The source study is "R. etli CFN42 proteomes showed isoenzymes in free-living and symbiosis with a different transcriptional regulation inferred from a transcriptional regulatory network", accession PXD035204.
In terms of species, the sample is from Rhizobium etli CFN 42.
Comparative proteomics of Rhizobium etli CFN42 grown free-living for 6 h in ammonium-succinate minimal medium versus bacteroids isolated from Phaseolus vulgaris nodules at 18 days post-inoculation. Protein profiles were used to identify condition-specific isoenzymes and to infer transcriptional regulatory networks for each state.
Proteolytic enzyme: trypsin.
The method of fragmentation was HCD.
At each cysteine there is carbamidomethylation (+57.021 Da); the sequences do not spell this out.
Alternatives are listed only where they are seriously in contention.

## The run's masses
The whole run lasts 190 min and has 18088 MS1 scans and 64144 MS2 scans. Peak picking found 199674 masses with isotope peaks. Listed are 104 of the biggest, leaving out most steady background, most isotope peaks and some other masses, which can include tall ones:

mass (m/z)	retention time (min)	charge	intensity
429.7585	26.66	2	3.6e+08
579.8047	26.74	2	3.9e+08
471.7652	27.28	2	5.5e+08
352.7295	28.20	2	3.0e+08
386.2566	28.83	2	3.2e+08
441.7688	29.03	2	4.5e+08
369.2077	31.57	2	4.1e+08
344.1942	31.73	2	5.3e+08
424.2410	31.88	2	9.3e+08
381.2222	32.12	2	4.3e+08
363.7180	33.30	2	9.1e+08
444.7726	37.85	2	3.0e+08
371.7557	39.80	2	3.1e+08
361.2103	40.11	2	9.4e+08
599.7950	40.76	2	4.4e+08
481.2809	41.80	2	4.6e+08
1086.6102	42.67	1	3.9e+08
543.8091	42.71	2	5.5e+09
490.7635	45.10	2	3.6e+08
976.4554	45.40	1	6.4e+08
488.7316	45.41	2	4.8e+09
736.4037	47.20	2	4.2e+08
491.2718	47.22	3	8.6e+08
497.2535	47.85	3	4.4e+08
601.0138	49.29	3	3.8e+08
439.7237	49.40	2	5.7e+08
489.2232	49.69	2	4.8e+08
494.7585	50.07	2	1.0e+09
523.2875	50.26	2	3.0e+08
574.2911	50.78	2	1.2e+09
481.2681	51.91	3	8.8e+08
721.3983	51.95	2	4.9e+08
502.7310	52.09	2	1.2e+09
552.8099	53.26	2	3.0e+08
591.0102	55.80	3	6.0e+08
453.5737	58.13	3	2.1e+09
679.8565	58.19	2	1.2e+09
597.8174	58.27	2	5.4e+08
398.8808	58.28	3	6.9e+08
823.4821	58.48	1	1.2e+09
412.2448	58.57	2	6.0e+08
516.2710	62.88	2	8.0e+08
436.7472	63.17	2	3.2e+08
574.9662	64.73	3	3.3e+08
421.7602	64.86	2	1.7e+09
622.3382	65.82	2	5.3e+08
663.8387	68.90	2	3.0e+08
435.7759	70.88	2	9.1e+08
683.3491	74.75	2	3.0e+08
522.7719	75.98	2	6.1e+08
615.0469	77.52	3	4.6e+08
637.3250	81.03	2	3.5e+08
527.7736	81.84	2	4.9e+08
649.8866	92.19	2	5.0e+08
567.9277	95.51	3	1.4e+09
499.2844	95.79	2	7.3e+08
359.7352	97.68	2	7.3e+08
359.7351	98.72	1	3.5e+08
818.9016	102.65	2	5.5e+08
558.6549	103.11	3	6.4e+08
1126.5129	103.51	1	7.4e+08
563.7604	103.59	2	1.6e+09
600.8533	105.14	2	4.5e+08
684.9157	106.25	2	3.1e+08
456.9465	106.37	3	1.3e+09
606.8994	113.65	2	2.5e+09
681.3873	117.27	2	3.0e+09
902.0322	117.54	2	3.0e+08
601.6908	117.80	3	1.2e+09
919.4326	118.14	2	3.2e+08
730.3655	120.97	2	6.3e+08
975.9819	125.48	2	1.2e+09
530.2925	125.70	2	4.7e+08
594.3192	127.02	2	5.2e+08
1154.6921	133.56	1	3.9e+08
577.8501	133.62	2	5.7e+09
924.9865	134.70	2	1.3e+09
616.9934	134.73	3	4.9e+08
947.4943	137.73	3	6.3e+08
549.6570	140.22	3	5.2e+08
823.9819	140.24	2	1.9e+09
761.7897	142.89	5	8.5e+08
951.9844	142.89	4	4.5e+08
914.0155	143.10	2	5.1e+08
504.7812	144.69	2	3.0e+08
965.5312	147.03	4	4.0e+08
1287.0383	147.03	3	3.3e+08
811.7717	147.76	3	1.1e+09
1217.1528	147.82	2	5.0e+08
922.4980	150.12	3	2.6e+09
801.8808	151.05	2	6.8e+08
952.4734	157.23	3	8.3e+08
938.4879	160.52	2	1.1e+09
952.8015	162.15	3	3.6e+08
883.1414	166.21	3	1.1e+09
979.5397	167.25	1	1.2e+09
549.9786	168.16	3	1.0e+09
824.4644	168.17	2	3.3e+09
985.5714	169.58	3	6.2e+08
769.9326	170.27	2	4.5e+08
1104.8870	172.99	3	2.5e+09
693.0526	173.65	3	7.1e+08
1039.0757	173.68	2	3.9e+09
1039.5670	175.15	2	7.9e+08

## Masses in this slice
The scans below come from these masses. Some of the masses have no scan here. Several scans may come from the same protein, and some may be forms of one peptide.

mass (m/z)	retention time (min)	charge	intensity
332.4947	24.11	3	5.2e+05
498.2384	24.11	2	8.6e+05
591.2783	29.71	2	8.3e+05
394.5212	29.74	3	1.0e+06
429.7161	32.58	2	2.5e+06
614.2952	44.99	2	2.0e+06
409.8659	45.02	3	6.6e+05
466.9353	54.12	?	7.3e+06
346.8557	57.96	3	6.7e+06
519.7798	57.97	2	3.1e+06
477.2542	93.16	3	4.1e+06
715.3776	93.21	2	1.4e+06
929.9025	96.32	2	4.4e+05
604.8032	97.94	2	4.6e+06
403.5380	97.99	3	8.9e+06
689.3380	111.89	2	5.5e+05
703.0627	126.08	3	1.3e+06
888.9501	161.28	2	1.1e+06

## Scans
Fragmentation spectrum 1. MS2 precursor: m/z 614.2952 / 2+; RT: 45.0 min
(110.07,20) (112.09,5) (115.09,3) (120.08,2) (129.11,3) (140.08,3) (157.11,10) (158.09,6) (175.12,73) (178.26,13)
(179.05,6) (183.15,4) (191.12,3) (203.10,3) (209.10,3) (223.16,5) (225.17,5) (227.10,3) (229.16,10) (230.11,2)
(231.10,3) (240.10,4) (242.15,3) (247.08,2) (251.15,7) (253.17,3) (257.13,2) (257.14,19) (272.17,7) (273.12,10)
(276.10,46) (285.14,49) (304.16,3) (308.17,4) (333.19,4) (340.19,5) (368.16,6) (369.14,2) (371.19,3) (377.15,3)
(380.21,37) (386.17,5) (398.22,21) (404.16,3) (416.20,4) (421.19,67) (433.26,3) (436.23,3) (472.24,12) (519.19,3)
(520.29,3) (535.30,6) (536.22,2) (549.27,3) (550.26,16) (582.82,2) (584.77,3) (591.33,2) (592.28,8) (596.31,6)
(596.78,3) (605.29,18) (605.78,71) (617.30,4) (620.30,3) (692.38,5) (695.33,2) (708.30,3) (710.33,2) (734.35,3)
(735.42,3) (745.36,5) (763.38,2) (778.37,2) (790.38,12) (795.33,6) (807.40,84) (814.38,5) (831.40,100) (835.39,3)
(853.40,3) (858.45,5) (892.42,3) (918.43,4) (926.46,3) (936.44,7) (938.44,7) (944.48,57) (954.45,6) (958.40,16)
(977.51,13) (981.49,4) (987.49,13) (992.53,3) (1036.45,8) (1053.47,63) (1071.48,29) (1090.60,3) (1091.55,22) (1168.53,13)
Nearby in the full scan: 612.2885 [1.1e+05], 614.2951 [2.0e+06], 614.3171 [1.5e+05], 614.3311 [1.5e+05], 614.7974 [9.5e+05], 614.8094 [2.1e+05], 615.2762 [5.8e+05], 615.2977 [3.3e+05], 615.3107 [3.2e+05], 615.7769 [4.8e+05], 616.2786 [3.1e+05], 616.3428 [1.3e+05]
Leading candidate: RLYSATDMDR
Conf.: 99%
From: Plasmid partitioning protein RepAf2 (repAf2, Q2JZ81)
Explained peaks: 112.09 immonium R-NH3 | 157.11 y1-H2O | 158.09 y1-NH3 | 175.12 y1 | 247.08 DM internal | 253.17 b2-NH3 | 273.12 y2-NH3 | 404.16 y3-NH3 | 421.19 y3 | 433.26 b3 | 519.19 y4-NH3 | 520.29 b4 | 536.22 y4 | 591.33 b5 | 605.29 parent-H2O(2+) | 605.78 parent-NH3(2+) | 692.38 b6 | 708.30 y6 | 790.38 b7-NH3 | 795.33 y7 | 807.40 b7 | 938.44 b8 | 958.40 y8 | 1036.45 b9-NH3 | 1053.47 b9 | 1071.48 y9

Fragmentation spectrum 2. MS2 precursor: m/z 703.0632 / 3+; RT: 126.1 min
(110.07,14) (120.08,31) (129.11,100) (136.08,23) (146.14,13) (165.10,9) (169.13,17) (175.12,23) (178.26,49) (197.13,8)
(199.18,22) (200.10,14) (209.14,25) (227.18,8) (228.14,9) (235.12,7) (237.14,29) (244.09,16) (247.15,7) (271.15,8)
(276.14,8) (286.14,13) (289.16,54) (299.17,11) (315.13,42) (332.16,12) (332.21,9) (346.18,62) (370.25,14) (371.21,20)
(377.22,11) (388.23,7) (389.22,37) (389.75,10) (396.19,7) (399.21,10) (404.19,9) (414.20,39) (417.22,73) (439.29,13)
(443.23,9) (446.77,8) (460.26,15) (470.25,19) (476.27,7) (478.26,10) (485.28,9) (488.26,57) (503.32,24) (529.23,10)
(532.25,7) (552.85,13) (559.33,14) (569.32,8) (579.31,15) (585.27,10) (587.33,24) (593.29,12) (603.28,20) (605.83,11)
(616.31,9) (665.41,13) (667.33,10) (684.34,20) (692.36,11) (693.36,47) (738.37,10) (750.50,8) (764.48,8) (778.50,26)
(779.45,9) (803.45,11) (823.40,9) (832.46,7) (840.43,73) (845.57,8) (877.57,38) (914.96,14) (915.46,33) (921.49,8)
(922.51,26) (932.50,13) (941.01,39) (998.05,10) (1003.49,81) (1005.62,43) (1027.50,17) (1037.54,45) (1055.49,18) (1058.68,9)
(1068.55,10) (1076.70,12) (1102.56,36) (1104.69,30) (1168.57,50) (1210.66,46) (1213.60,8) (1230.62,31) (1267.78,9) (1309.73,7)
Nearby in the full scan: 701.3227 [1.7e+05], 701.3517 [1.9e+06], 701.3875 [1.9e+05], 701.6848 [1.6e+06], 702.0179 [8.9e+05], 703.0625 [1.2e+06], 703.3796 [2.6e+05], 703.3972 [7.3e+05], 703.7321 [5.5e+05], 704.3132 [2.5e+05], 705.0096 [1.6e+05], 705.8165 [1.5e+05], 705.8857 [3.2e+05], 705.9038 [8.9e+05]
Leading candidate: IIGRPQLVQVYFNTTTTR
Conf.: 99%
From: Hydrolase protein, MutT/nudix family (RHE_CH03062, Q2K5Q7)
Explained peaks: 120.08 immonium F | 136.08 immonium Y | 175.12 y1 | 199.18 a2 | 227.18 b2 | 377.22 y3 | 389.75 b7(2+) | 439.29 b8(2+) | 478.26 y4 | 503.32 b9(2+) | 552.85 b10(2+) | 579.31 y5 | 665.41 b6 | 693.36 y6 | 750.50 a7 | 778.50 b7 | 823.40 y7-NH3 | 840.43 y7 | 877.57 b8 | 932.50 y16-NH3(2+) | 941.01 y16(2+) | 1003.49 y8 | 1005.62 b9 | 1076.70 a10 | 1102.56 y9 | 1104.69 b10 | 1213.60 y10-NH3 | 1230.62 y10

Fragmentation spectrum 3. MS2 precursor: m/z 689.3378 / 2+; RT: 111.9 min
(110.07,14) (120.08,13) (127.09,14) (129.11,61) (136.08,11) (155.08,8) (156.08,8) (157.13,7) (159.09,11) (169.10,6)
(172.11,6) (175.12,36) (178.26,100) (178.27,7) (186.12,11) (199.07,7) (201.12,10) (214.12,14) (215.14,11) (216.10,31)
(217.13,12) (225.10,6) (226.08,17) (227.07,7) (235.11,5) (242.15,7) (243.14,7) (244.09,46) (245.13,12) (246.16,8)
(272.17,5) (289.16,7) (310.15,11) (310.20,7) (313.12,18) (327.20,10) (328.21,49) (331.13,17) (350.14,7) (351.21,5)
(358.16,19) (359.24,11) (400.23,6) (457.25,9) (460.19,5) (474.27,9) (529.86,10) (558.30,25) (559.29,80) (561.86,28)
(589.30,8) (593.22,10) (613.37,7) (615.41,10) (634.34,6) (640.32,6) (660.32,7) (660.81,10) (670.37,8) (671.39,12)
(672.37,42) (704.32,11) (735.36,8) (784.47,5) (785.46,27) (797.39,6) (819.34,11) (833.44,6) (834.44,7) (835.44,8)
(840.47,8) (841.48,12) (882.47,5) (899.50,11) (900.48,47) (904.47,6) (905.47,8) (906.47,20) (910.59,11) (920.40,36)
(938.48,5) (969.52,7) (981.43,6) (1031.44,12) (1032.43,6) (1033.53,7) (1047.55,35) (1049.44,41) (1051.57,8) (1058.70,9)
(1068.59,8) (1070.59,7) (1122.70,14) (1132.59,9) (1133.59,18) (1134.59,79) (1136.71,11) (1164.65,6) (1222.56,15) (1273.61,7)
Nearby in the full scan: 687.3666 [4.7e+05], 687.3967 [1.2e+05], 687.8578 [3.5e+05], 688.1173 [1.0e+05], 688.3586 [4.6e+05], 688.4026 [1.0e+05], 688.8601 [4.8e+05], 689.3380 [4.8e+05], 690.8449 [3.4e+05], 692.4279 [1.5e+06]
Leading candidate: NESFDILPASQ[Deamidated]R
Conf.: 95%
From: Glucose-1-phosphate adenylyltransferase (glgC, Q2K486)
Explained peaks: 120.08 immonium F | 175.12 y1 | 216.10 a2 | 226.08 b2-H2O | 227.07 b2-NH3 | 244.09 b2 | 313.12 b3-H2O | 331.13 b3 | 350.14 SFD internal | 460.19 b4-H2O | 559.29 y5 | 593.22 b5 | 672.37 y6 | 785.46 y7 | 882.47 y8-H2O | 900.48 y8 | 1047.55 y9 | 1134.59 y10

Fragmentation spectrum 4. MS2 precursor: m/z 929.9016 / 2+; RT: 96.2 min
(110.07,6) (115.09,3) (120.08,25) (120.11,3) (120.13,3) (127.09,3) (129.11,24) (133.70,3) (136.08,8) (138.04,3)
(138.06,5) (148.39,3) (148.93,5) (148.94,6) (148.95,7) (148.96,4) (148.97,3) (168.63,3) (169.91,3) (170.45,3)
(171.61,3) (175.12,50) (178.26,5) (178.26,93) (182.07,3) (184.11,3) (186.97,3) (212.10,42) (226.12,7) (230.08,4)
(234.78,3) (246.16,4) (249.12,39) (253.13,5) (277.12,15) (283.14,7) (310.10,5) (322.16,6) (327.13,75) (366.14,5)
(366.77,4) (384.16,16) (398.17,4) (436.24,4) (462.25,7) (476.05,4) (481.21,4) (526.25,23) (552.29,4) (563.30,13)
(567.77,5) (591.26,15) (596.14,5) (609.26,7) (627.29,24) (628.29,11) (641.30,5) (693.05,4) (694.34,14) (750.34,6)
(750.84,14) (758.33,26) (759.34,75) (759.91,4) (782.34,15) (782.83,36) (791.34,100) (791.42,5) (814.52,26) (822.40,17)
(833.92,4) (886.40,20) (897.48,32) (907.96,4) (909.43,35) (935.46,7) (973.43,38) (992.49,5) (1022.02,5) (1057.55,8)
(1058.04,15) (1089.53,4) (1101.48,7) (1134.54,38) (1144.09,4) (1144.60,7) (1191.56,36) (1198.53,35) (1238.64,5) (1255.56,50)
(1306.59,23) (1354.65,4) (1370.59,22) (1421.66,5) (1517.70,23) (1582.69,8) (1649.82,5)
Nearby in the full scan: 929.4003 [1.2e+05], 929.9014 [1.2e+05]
Leading candidate: FEPNDGPQSQMTGFM[Oxidation]R at M+1
Conf.: 99%
From: Plasmid partitioning protein RepAf2 (repAf2, Q2JZ81)
Explained peaks: 120.08 immonium F | 175.12 y1 | 249.12 a2 | 277.12 b2 | 322.16 y2 | 327.13 PND internal | 384.16 PNDG internal | 398.17 DGPQ internal | 462.25 y4-CH4SO | 481.21 PNDGP internal | 526.25 y4 | 563.30 y5-CH4SO | 591.26 y10-NH3(2+) | 609.26 PNDGPQ internal | 627.29 y5 | 628.29 y11(2+) | 694.34 y6-CH4SO | 758.33 y6 | 759.34 y14-CH4SO(2+) | 782.34 y14-H2O(2+) | 782.83 y14-NH3(2+) | 791.34 y14(2+) | 822.40 y7-CH4SO | 886.40 y7 | 909.43 y8-CH4SO | 973.43 y8 | 1101.48 y9 | 1134.54 y10-CH4SO | 1191.56 y11-CH4SO | 1198.53 y10 | 1255.56 y11 | 1306.59 y12-CH4SO | 1370.59 y12

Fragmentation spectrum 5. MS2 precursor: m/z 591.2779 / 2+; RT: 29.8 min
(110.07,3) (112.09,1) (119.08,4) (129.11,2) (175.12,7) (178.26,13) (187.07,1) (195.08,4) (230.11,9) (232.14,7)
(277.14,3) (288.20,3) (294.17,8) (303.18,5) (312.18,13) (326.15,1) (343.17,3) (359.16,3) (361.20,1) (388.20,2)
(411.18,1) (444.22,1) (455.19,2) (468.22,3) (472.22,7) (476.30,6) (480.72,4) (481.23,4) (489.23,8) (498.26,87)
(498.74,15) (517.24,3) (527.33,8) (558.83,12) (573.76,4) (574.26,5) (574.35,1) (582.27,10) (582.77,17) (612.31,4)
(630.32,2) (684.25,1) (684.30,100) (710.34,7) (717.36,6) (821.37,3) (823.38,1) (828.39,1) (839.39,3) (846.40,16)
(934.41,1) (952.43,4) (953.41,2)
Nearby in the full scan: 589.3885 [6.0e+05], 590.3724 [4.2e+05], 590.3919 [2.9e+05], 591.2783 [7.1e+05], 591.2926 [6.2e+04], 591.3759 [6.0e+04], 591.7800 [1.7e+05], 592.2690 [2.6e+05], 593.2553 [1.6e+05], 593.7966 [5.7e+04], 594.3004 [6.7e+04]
Leading candidate: GEREPDHRW
Conf.: 99%
From: Hydrolase protein, MutT/nudix family (RHE_CH03062, Q2K5Q7)
Explained peaks: 110.07 immonium H | 112.09 immonium R-NH3 | 187.07 b2 | 294.17 HR internal | 326.15 b3-NH3 | 343.17 b3 | 361.20 y2 | 411.18 b7(2+) | 444.22 a4 | 455.19 b4-NH3 | 472.22 b4 | 480.72 b8-NH3(2+) | 481.23 y3-NH3 | 489.23 b8(2+) | 498.26 y3 | 582.27 parent-H2O(2+) | 582.77 parent-NH3(2+) | 684.30 b6 | 710.34 y5 | 821.37 b7 | 839.39 y6

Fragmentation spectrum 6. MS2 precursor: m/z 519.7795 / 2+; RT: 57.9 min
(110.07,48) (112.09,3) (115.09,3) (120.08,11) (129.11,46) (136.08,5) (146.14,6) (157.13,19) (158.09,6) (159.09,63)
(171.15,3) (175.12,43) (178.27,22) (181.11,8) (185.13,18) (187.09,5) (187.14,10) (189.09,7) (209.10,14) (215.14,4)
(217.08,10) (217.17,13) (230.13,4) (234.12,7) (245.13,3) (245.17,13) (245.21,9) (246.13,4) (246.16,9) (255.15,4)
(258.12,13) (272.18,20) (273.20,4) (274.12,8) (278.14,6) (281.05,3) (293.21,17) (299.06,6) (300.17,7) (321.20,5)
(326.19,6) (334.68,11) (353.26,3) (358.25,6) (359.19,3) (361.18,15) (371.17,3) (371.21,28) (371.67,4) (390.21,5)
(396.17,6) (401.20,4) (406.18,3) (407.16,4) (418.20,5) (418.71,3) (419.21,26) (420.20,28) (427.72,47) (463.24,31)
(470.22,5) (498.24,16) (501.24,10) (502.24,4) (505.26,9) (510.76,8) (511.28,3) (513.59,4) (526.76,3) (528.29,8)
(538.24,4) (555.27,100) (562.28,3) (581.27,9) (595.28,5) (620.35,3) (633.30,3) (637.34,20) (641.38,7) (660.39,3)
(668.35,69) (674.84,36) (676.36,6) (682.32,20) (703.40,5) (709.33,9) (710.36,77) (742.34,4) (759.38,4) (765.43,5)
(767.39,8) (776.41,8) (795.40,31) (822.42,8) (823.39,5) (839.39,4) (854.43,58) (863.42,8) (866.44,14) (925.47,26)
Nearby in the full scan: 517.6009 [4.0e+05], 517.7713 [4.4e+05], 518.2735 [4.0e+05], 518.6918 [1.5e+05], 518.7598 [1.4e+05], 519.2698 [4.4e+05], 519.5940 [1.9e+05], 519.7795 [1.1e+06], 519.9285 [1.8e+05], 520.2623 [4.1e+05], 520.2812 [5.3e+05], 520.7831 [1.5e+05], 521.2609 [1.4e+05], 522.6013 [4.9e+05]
Leading candidate: IAWLGHGER
Conf.: 99%
From: Urocanate hydratase (hutUch, Q2KDB7)
Explained peaks: 110.07 immonium H | 112.09 immonium R-NH3 | 157.13 a2 | 158.09 y1-NH3 | 159.09 immonium W | 175.12 y1 | 185.13 b2 | 230.13 AW-CO internal | 258.12 AW internal | 272.18 WL-CO internal | 278.14 y5(2+) | 300.17 WL internal | 334.68 y6(2+) | 361.18 y3 | 371.21 b3 | 418.71 y7-H2O(2+) | 419.21 y7-NH3(2+) | 427.72 y7(2+) | 463.24 y8(2+) | 498.24 y4 | 538.24 y5-NH3 | 555.27 y5 | 668.35 y6 | 854.43 y7 | 925.47 y8

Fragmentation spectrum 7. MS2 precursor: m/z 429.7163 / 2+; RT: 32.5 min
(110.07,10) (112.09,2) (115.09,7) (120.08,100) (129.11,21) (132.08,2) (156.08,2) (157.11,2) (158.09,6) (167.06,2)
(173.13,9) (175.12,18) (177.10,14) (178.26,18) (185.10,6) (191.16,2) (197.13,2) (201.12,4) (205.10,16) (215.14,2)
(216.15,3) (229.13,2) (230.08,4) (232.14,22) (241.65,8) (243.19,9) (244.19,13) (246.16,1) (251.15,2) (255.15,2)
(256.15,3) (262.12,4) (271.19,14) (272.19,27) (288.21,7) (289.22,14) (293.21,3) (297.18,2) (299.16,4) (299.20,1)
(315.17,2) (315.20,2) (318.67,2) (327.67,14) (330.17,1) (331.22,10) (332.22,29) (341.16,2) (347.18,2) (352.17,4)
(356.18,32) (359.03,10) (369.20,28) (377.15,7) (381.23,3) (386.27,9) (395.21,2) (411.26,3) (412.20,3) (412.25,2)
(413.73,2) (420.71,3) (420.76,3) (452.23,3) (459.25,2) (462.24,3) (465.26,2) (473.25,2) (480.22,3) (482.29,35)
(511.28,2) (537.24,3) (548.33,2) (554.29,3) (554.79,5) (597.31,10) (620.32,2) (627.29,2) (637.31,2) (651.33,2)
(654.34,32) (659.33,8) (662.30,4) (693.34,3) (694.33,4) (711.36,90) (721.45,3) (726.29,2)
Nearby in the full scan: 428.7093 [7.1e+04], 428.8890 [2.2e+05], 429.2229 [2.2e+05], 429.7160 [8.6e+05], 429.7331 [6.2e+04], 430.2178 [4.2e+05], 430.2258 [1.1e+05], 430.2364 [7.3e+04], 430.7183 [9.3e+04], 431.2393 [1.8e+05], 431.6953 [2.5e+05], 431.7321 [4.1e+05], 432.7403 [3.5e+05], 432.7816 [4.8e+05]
Leading candidate: FGGDLHGR
Conf.: 99%
From: Urocanate hydratase (hutUch, Q2KDB7)
Explained peaks: 110.07 immonium H | 112.09 immonium R-NH3 | 120.08 immonium F | 157.11 y1-H2O | 158.09 y1-NH3 | 175.12 y1 | 177.10 a2 | 205.10 b2 | 230.08 GGD internal | 232.14 y2 | 241.65 y4(2+) | 251.15 LH internal | 262.12 b3 | 299.16 y5(2+) | 318.67 y6-H2O(2+) | 327.67 y6(2+) | 347.18 y7-H2O(2+) | 352.17 y3-NH3 | 356.18 y7(2+) | 369.20 y3 | 377.15 b4 | 420.71 parent-H2O(2+) | 465.26 y4-NH3 | 482.29 y4 | 597.31 y5 | 627.29 b6 | 637.31 y6-NH3 | 654.34 y6 | 693.34 y7-H2O | 694.33 y7-NH3 | 711.36 y7

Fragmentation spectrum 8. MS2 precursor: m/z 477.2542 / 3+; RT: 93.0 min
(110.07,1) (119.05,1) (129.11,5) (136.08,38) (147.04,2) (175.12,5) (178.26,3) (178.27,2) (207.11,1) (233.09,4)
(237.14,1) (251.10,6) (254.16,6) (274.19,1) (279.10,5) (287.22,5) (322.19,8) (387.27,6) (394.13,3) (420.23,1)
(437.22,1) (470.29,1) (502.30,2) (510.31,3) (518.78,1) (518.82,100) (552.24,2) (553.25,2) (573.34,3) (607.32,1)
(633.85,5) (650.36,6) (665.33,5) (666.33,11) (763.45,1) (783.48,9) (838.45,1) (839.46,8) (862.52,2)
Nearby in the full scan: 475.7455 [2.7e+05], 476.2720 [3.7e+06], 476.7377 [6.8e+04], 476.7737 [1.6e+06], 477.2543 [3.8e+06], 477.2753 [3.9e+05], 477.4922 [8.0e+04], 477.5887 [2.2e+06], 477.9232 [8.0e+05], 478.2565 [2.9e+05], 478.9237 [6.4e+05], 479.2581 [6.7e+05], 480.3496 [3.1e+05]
Leading candidate: YDDPRPIADIVR
Conf.: 99%
From: Plasmid partitioning protein RepAf2 (repAf2, Q2JZ81)
Explained peaks: 136.08 immonium Y | 175.12 y1 | 251.10 a2 | 254.16 PR internal | 274.19 y2 | 279.10 b2 | 387.27 y3 | 394.13 b3 | 470.29 y8(2+) | 502.30 y4 | 510.31 y9-NH3(2+) | 518.82 y9(2+) | 573.34 y5 | 633.85 y11(2+) | 650.36 PRPIAD internal | 783.48 y7

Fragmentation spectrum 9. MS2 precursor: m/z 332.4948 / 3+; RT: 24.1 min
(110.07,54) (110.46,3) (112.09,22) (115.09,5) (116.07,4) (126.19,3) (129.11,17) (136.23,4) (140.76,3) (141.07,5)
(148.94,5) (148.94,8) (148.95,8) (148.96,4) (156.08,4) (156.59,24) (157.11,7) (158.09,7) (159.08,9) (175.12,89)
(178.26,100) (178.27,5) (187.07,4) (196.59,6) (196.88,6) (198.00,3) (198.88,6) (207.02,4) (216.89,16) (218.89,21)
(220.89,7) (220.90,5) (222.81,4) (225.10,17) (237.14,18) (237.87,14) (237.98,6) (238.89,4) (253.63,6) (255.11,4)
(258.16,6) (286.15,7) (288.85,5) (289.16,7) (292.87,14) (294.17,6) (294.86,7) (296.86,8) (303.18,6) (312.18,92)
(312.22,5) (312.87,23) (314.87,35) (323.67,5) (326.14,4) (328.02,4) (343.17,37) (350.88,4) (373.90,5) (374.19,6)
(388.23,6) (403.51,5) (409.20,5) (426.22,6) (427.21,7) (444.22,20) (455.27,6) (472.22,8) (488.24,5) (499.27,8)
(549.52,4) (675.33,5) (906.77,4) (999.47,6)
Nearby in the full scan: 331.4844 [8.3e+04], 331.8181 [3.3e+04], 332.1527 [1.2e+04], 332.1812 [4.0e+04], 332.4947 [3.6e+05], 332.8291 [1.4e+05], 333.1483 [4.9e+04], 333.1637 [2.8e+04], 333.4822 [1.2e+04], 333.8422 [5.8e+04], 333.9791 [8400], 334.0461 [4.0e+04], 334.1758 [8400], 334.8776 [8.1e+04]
Compared with scan 5, the neutral mass is about 186.08 Da lighter. Shared peaks include that scan's b2, b3 and b4. Moved by the same mass: scan 5's y2 to 175.12 (y1 here), y3 to 312.18 (y2 here).
Leading candidate: GEREPDHR
Conf.: 98%
From: Hydrolase protein, MutT/nudix family (RHE_CH03062, Q2K5Q7)
Explained peaks: 110.07 immonium H | 112.09 immonium R-NH3 | 156.59 y2(2+) | 157.11 y1-H2O | 158.09 y1-NH3 | 159.08 a2 | 175.12 y1 | 187.07 b2 | 253.63 y4-H2O(2+) | 294.17 y2-H2O | 312.18 y2 | 326.14 b3-NH3 | 343.17 b3 | 409.20 y3-H2O | 427.21 y3 | 444.22 a4 | 472.22 b4

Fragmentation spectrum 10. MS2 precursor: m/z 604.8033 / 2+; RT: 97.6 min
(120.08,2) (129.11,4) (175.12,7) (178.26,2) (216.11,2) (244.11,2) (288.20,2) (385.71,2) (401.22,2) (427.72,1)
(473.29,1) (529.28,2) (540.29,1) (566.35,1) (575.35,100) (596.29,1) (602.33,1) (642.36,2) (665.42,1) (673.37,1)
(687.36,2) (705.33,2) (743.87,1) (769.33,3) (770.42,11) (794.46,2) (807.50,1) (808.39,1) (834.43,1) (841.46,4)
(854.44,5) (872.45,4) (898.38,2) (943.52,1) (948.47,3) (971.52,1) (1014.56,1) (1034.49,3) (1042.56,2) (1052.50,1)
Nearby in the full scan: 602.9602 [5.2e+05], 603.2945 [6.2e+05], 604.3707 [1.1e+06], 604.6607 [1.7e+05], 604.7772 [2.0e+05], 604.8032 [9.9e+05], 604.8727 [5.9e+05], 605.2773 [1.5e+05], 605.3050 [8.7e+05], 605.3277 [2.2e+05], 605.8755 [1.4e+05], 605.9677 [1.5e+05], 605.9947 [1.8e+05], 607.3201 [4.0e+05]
Leading candidate: GWNFFRPER
Conf.: 90%
From: Glucose-1-phosphate adenylyltransferase (glgC, Q2K486)
Explained peaks: 120.08 immonium F | 175.12 y1 | 216.11 a2 | 244.11 b2 | 401.22 y3 | 540.29 y4-NH3 | 596.29 parent-NH3(2+) | 687.36 y5-NH3 | 808.39 b6 | 834.43 y6-NH3 | 948.47 y7-NH3 | 1034.49 b8
Probably co-isolated: RLGSDIETVAPAELGQR, charge 3, m/z 604.66; its peaks: 473.29 y4 | 529.28 b5 | 602.33 y5 | 642.36 b6 | 673.37 y6 | 770.42 y7 | 841.46 y8 | 872.45 b8 | 971.52 b9 | 1042.56 b10

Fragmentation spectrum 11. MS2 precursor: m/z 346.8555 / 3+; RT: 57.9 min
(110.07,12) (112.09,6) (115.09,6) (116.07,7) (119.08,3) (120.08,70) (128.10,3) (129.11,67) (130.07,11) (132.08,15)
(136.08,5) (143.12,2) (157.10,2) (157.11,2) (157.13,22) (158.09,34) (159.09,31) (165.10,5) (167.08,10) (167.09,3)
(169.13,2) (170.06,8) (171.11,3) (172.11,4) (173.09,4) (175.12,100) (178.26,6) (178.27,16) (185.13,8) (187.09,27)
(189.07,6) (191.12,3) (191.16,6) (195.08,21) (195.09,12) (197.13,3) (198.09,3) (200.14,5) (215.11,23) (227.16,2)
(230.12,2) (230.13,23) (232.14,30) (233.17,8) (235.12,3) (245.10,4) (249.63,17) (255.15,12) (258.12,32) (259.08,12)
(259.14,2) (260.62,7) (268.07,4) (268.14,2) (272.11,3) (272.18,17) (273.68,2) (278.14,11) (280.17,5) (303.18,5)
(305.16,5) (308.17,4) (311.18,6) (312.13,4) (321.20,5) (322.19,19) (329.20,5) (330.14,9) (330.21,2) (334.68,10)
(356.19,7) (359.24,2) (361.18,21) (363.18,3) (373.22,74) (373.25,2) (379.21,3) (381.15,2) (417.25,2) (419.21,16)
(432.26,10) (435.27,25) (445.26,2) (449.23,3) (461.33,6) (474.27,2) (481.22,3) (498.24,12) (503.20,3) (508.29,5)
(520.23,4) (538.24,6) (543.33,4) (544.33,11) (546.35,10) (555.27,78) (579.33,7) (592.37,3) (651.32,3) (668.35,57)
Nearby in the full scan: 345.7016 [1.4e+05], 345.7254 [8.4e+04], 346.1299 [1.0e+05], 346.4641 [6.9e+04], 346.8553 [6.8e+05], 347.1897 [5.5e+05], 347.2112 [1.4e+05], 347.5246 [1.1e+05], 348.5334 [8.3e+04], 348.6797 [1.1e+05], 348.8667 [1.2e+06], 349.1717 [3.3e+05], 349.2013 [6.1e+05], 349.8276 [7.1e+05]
The same neutral mass as scan 6, in a different charge state and at about the same time. Shared peaks include that scan's b2, y1, y3, y4, y5, y5(2+), y6 and y6(2+).
Leading candidate: IAWLGHGER
Conf.: 99%
From: Urocanate hydratase (hutUch, Q2KDB7)
Explained peaks: 110.07 immonium H | 112.09 immonium R-NH3 | 157.11 y1-H2O | 157.13 a2 | 158.09 y1-NH3 | 159.09 immonium W | 175.12 y1 | 185.13 b2 | 249.63 y4(2+) | 278.14 y5(2+) | 308.17 LGH internal | 334.68 y6(2+) | 361.18 y3 | 381.15 GHGE internal | 419.21 y7-NH3(2+) | 481.22 y4-NH3 | 498.24 y4 | 538.24 y5-NH3 | 555.27 y5 | 651.32 y6-NH3 | 668.35 y6

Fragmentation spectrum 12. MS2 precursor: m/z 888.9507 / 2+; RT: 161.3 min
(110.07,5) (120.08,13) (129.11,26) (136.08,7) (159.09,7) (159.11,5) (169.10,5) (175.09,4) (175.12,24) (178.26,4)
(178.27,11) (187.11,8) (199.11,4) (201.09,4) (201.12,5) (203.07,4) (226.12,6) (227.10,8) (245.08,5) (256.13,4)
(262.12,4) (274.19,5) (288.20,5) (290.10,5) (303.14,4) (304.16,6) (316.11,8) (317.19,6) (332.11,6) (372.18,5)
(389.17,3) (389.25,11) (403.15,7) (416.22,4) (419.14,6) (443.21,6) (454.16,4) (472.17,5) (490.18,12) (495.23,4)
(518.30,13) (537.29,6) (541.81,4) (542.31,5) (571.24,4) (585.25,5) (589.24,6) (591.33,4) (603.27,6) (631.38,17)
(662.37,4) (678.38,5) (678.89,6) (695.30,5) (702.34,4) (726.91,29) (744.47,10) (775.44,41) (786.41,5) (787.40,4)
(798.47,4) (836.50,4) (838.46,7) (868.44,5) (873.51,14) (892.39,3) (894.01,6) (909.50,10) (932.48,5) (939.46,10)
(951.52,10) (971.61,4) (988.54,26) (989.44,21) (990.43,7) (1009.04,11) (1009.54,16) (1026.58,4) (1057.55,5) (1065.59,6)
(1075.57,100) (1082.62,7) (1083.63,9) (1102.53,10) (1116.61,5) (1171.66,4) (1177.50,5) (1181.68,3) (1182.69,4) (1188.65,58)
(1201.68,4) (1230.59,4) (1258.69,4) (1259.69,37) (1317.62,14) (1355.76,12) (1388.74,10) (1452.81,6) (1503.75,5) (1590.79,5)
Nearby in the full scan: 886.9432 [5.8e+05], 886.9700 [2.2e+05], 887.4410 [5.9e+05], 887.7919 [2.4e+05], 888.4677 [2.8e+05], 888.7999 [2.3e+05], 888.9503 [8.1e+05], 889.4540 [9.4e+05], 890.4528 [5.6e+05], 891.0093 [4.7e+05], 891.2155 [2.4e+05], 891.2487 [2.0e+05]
Leading candidate: VSSDEALSDEILETIR
Conf.: 99%
From: Probable transcriptional regulator protein, TetR family (RHE_CH01763, Q2K9C8)
Explained peaks: 159.11 a2 | 169.10 b2-H2O | 175.12 y1 | 187.11 b2 | 201.09 EA internal | 201.12 LS internal | 203.07 SD internal | 245.08 DE internal | 256.13 b3-H2O | 288.20 y2 | 290.10 SSD internal | 316.11 DEA internal | 332.11 SDE internal | 389.17 b4 | 389.25 y3 | 403.15 SDEA internal | 419.14 SSDE internal | 518.30 y4 | 571.24 b6-H2O | 589.24 b6 | 631.38 y5 | 702.34 b7 | 744.47 y6 | 873.51 y7 | 988.54 y8 | 1075.57 y9 | 1188.65 y10 | 1259.69 y11 | 1388.74 y12 | 1503.75 y13 | 1590.79 y14

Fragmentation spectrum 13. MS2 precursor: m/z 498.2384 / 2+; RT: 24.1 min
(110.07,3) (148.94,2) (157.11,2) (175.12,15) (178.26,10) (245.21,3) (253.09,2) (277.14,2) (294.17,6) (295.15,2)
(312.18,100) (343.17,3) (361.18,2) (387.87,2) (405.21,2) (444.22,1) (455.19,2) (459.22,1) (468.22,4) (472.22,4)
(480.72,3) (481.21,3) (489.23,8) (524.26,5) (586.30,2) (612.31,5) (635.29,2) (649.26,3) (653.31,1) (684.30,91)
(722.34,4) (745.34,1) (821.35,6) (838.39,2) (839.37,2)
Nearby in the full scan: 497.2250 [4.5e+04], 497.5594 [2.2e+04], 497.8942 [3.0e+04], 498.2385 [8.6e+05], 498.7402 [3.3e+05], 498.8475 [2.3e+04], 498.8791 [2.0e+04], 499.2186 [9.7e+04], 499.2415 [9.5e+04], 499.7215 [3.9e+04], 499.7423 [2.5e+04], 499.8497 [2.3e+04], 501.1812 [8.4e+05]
The same neutral mass as scan 9, at another charge and at about the same time. Recurring here: that scan's b3, b4, y1 and y2.
Leading candidate: GEREPDHR
Conf.: 99%
From: Hydrolase protein, MutT/nudix family (RHE_CH03062, Q2K5Q7)
Explained peaks: 110.07 immonium H | 157.11 y1-H2O | 175.12 y1 | 253.09 DH internal | 294.17 y2-H2O | 295.15 y2-NH3 | 312.18 y2 | 343.17 b3 | 405.21 y6(2+) | 444.22 a4 | 455.19 b4-NH3 | 472.22 b4 | 489.23 parent-H2O(2+) | 524.26 y4 | 635.29 y5-H2O | 653.31 y5 | 684.30 b6 | 821.35 b7

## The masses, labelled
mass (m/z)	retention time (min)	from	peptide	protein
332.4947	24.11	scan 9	GEREPDHR	Hydrolase protein, MutT/nudix family (Q2K5Q7)
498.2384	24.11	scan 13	GEREPDHR	Hydrolase protein, MutT/nudix family (Q2K5Q7)
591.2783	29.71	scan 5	GEREPDHRW	Hydrolase protein, MutT/nudix family (Q2K5Q7)
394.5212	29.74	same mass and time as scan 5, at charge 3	GEREPDHRW	Hydrolase protein, MutT/nudix family (Q2K5Q7)
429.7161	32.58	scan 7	FGGDLHGR	hutUch
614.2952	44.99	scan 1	RLYSATDMDR	repAf2
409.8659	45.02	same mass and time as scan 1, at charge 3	RLYSATDMDR	repAf2
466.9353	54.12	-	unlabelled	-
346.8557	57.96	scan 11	IAWLGHGER	hutUch
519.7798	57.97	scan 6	IAWLGHGER	hutUch
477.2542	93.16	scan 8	YDDPRPIADIVR	repAf2
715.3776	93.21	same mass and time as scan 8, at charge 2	YDDPRPIADIVR	repAf2
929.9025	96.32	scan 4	FEPNDGPQSQMTGFM[Oxidation]R at M+1	repAf2
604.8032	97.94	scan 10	GWNFFRPER	glgC
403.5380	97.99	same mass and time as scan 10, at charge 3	GWNFFRPER	glgC
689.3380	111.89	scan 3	NESFDILPASQ[Deamidated]R	glgC
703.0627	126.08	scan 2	IIGRPQLVQVYFNTTTTR	Hydrolase protein, MutT/nudix family (Q2K5Q7)
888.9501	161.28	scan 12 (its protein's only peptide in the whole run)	VSSDEALSDEILETIR	Probable transcriptional regulator protein, TetR family (Q2K9C8) (rests on one peptide)

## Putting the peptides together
- Scans 1, 4 and 8: 3 peptides of Plasmid partitioning protein RepAf2 (repAf2, Q2JZ81). These scans cover residues 82-91, 182-193 and 316-331 of its 397 residues.
- Scans 2, 5, 9 and 13: 3 peptides of Hydrolase protein, MutT/nudix family (RHE_CH03062, Q2K5Q7). These scans cover residues 107-124 and 175-183 of its 183 residues.
- Scans 3 and 10: 2 peptides of Glucose-1-phosphate adenylyltransferase (glgC, Q2K486). These scans cover residues 80-100 of its 420 residues.
- Scans 6, 7 and 11: 2 peptides of Urocanate hydratase (hutUch, Q2KDB7). These scans cover residues 158-165 and 407-415 of its 553 residues.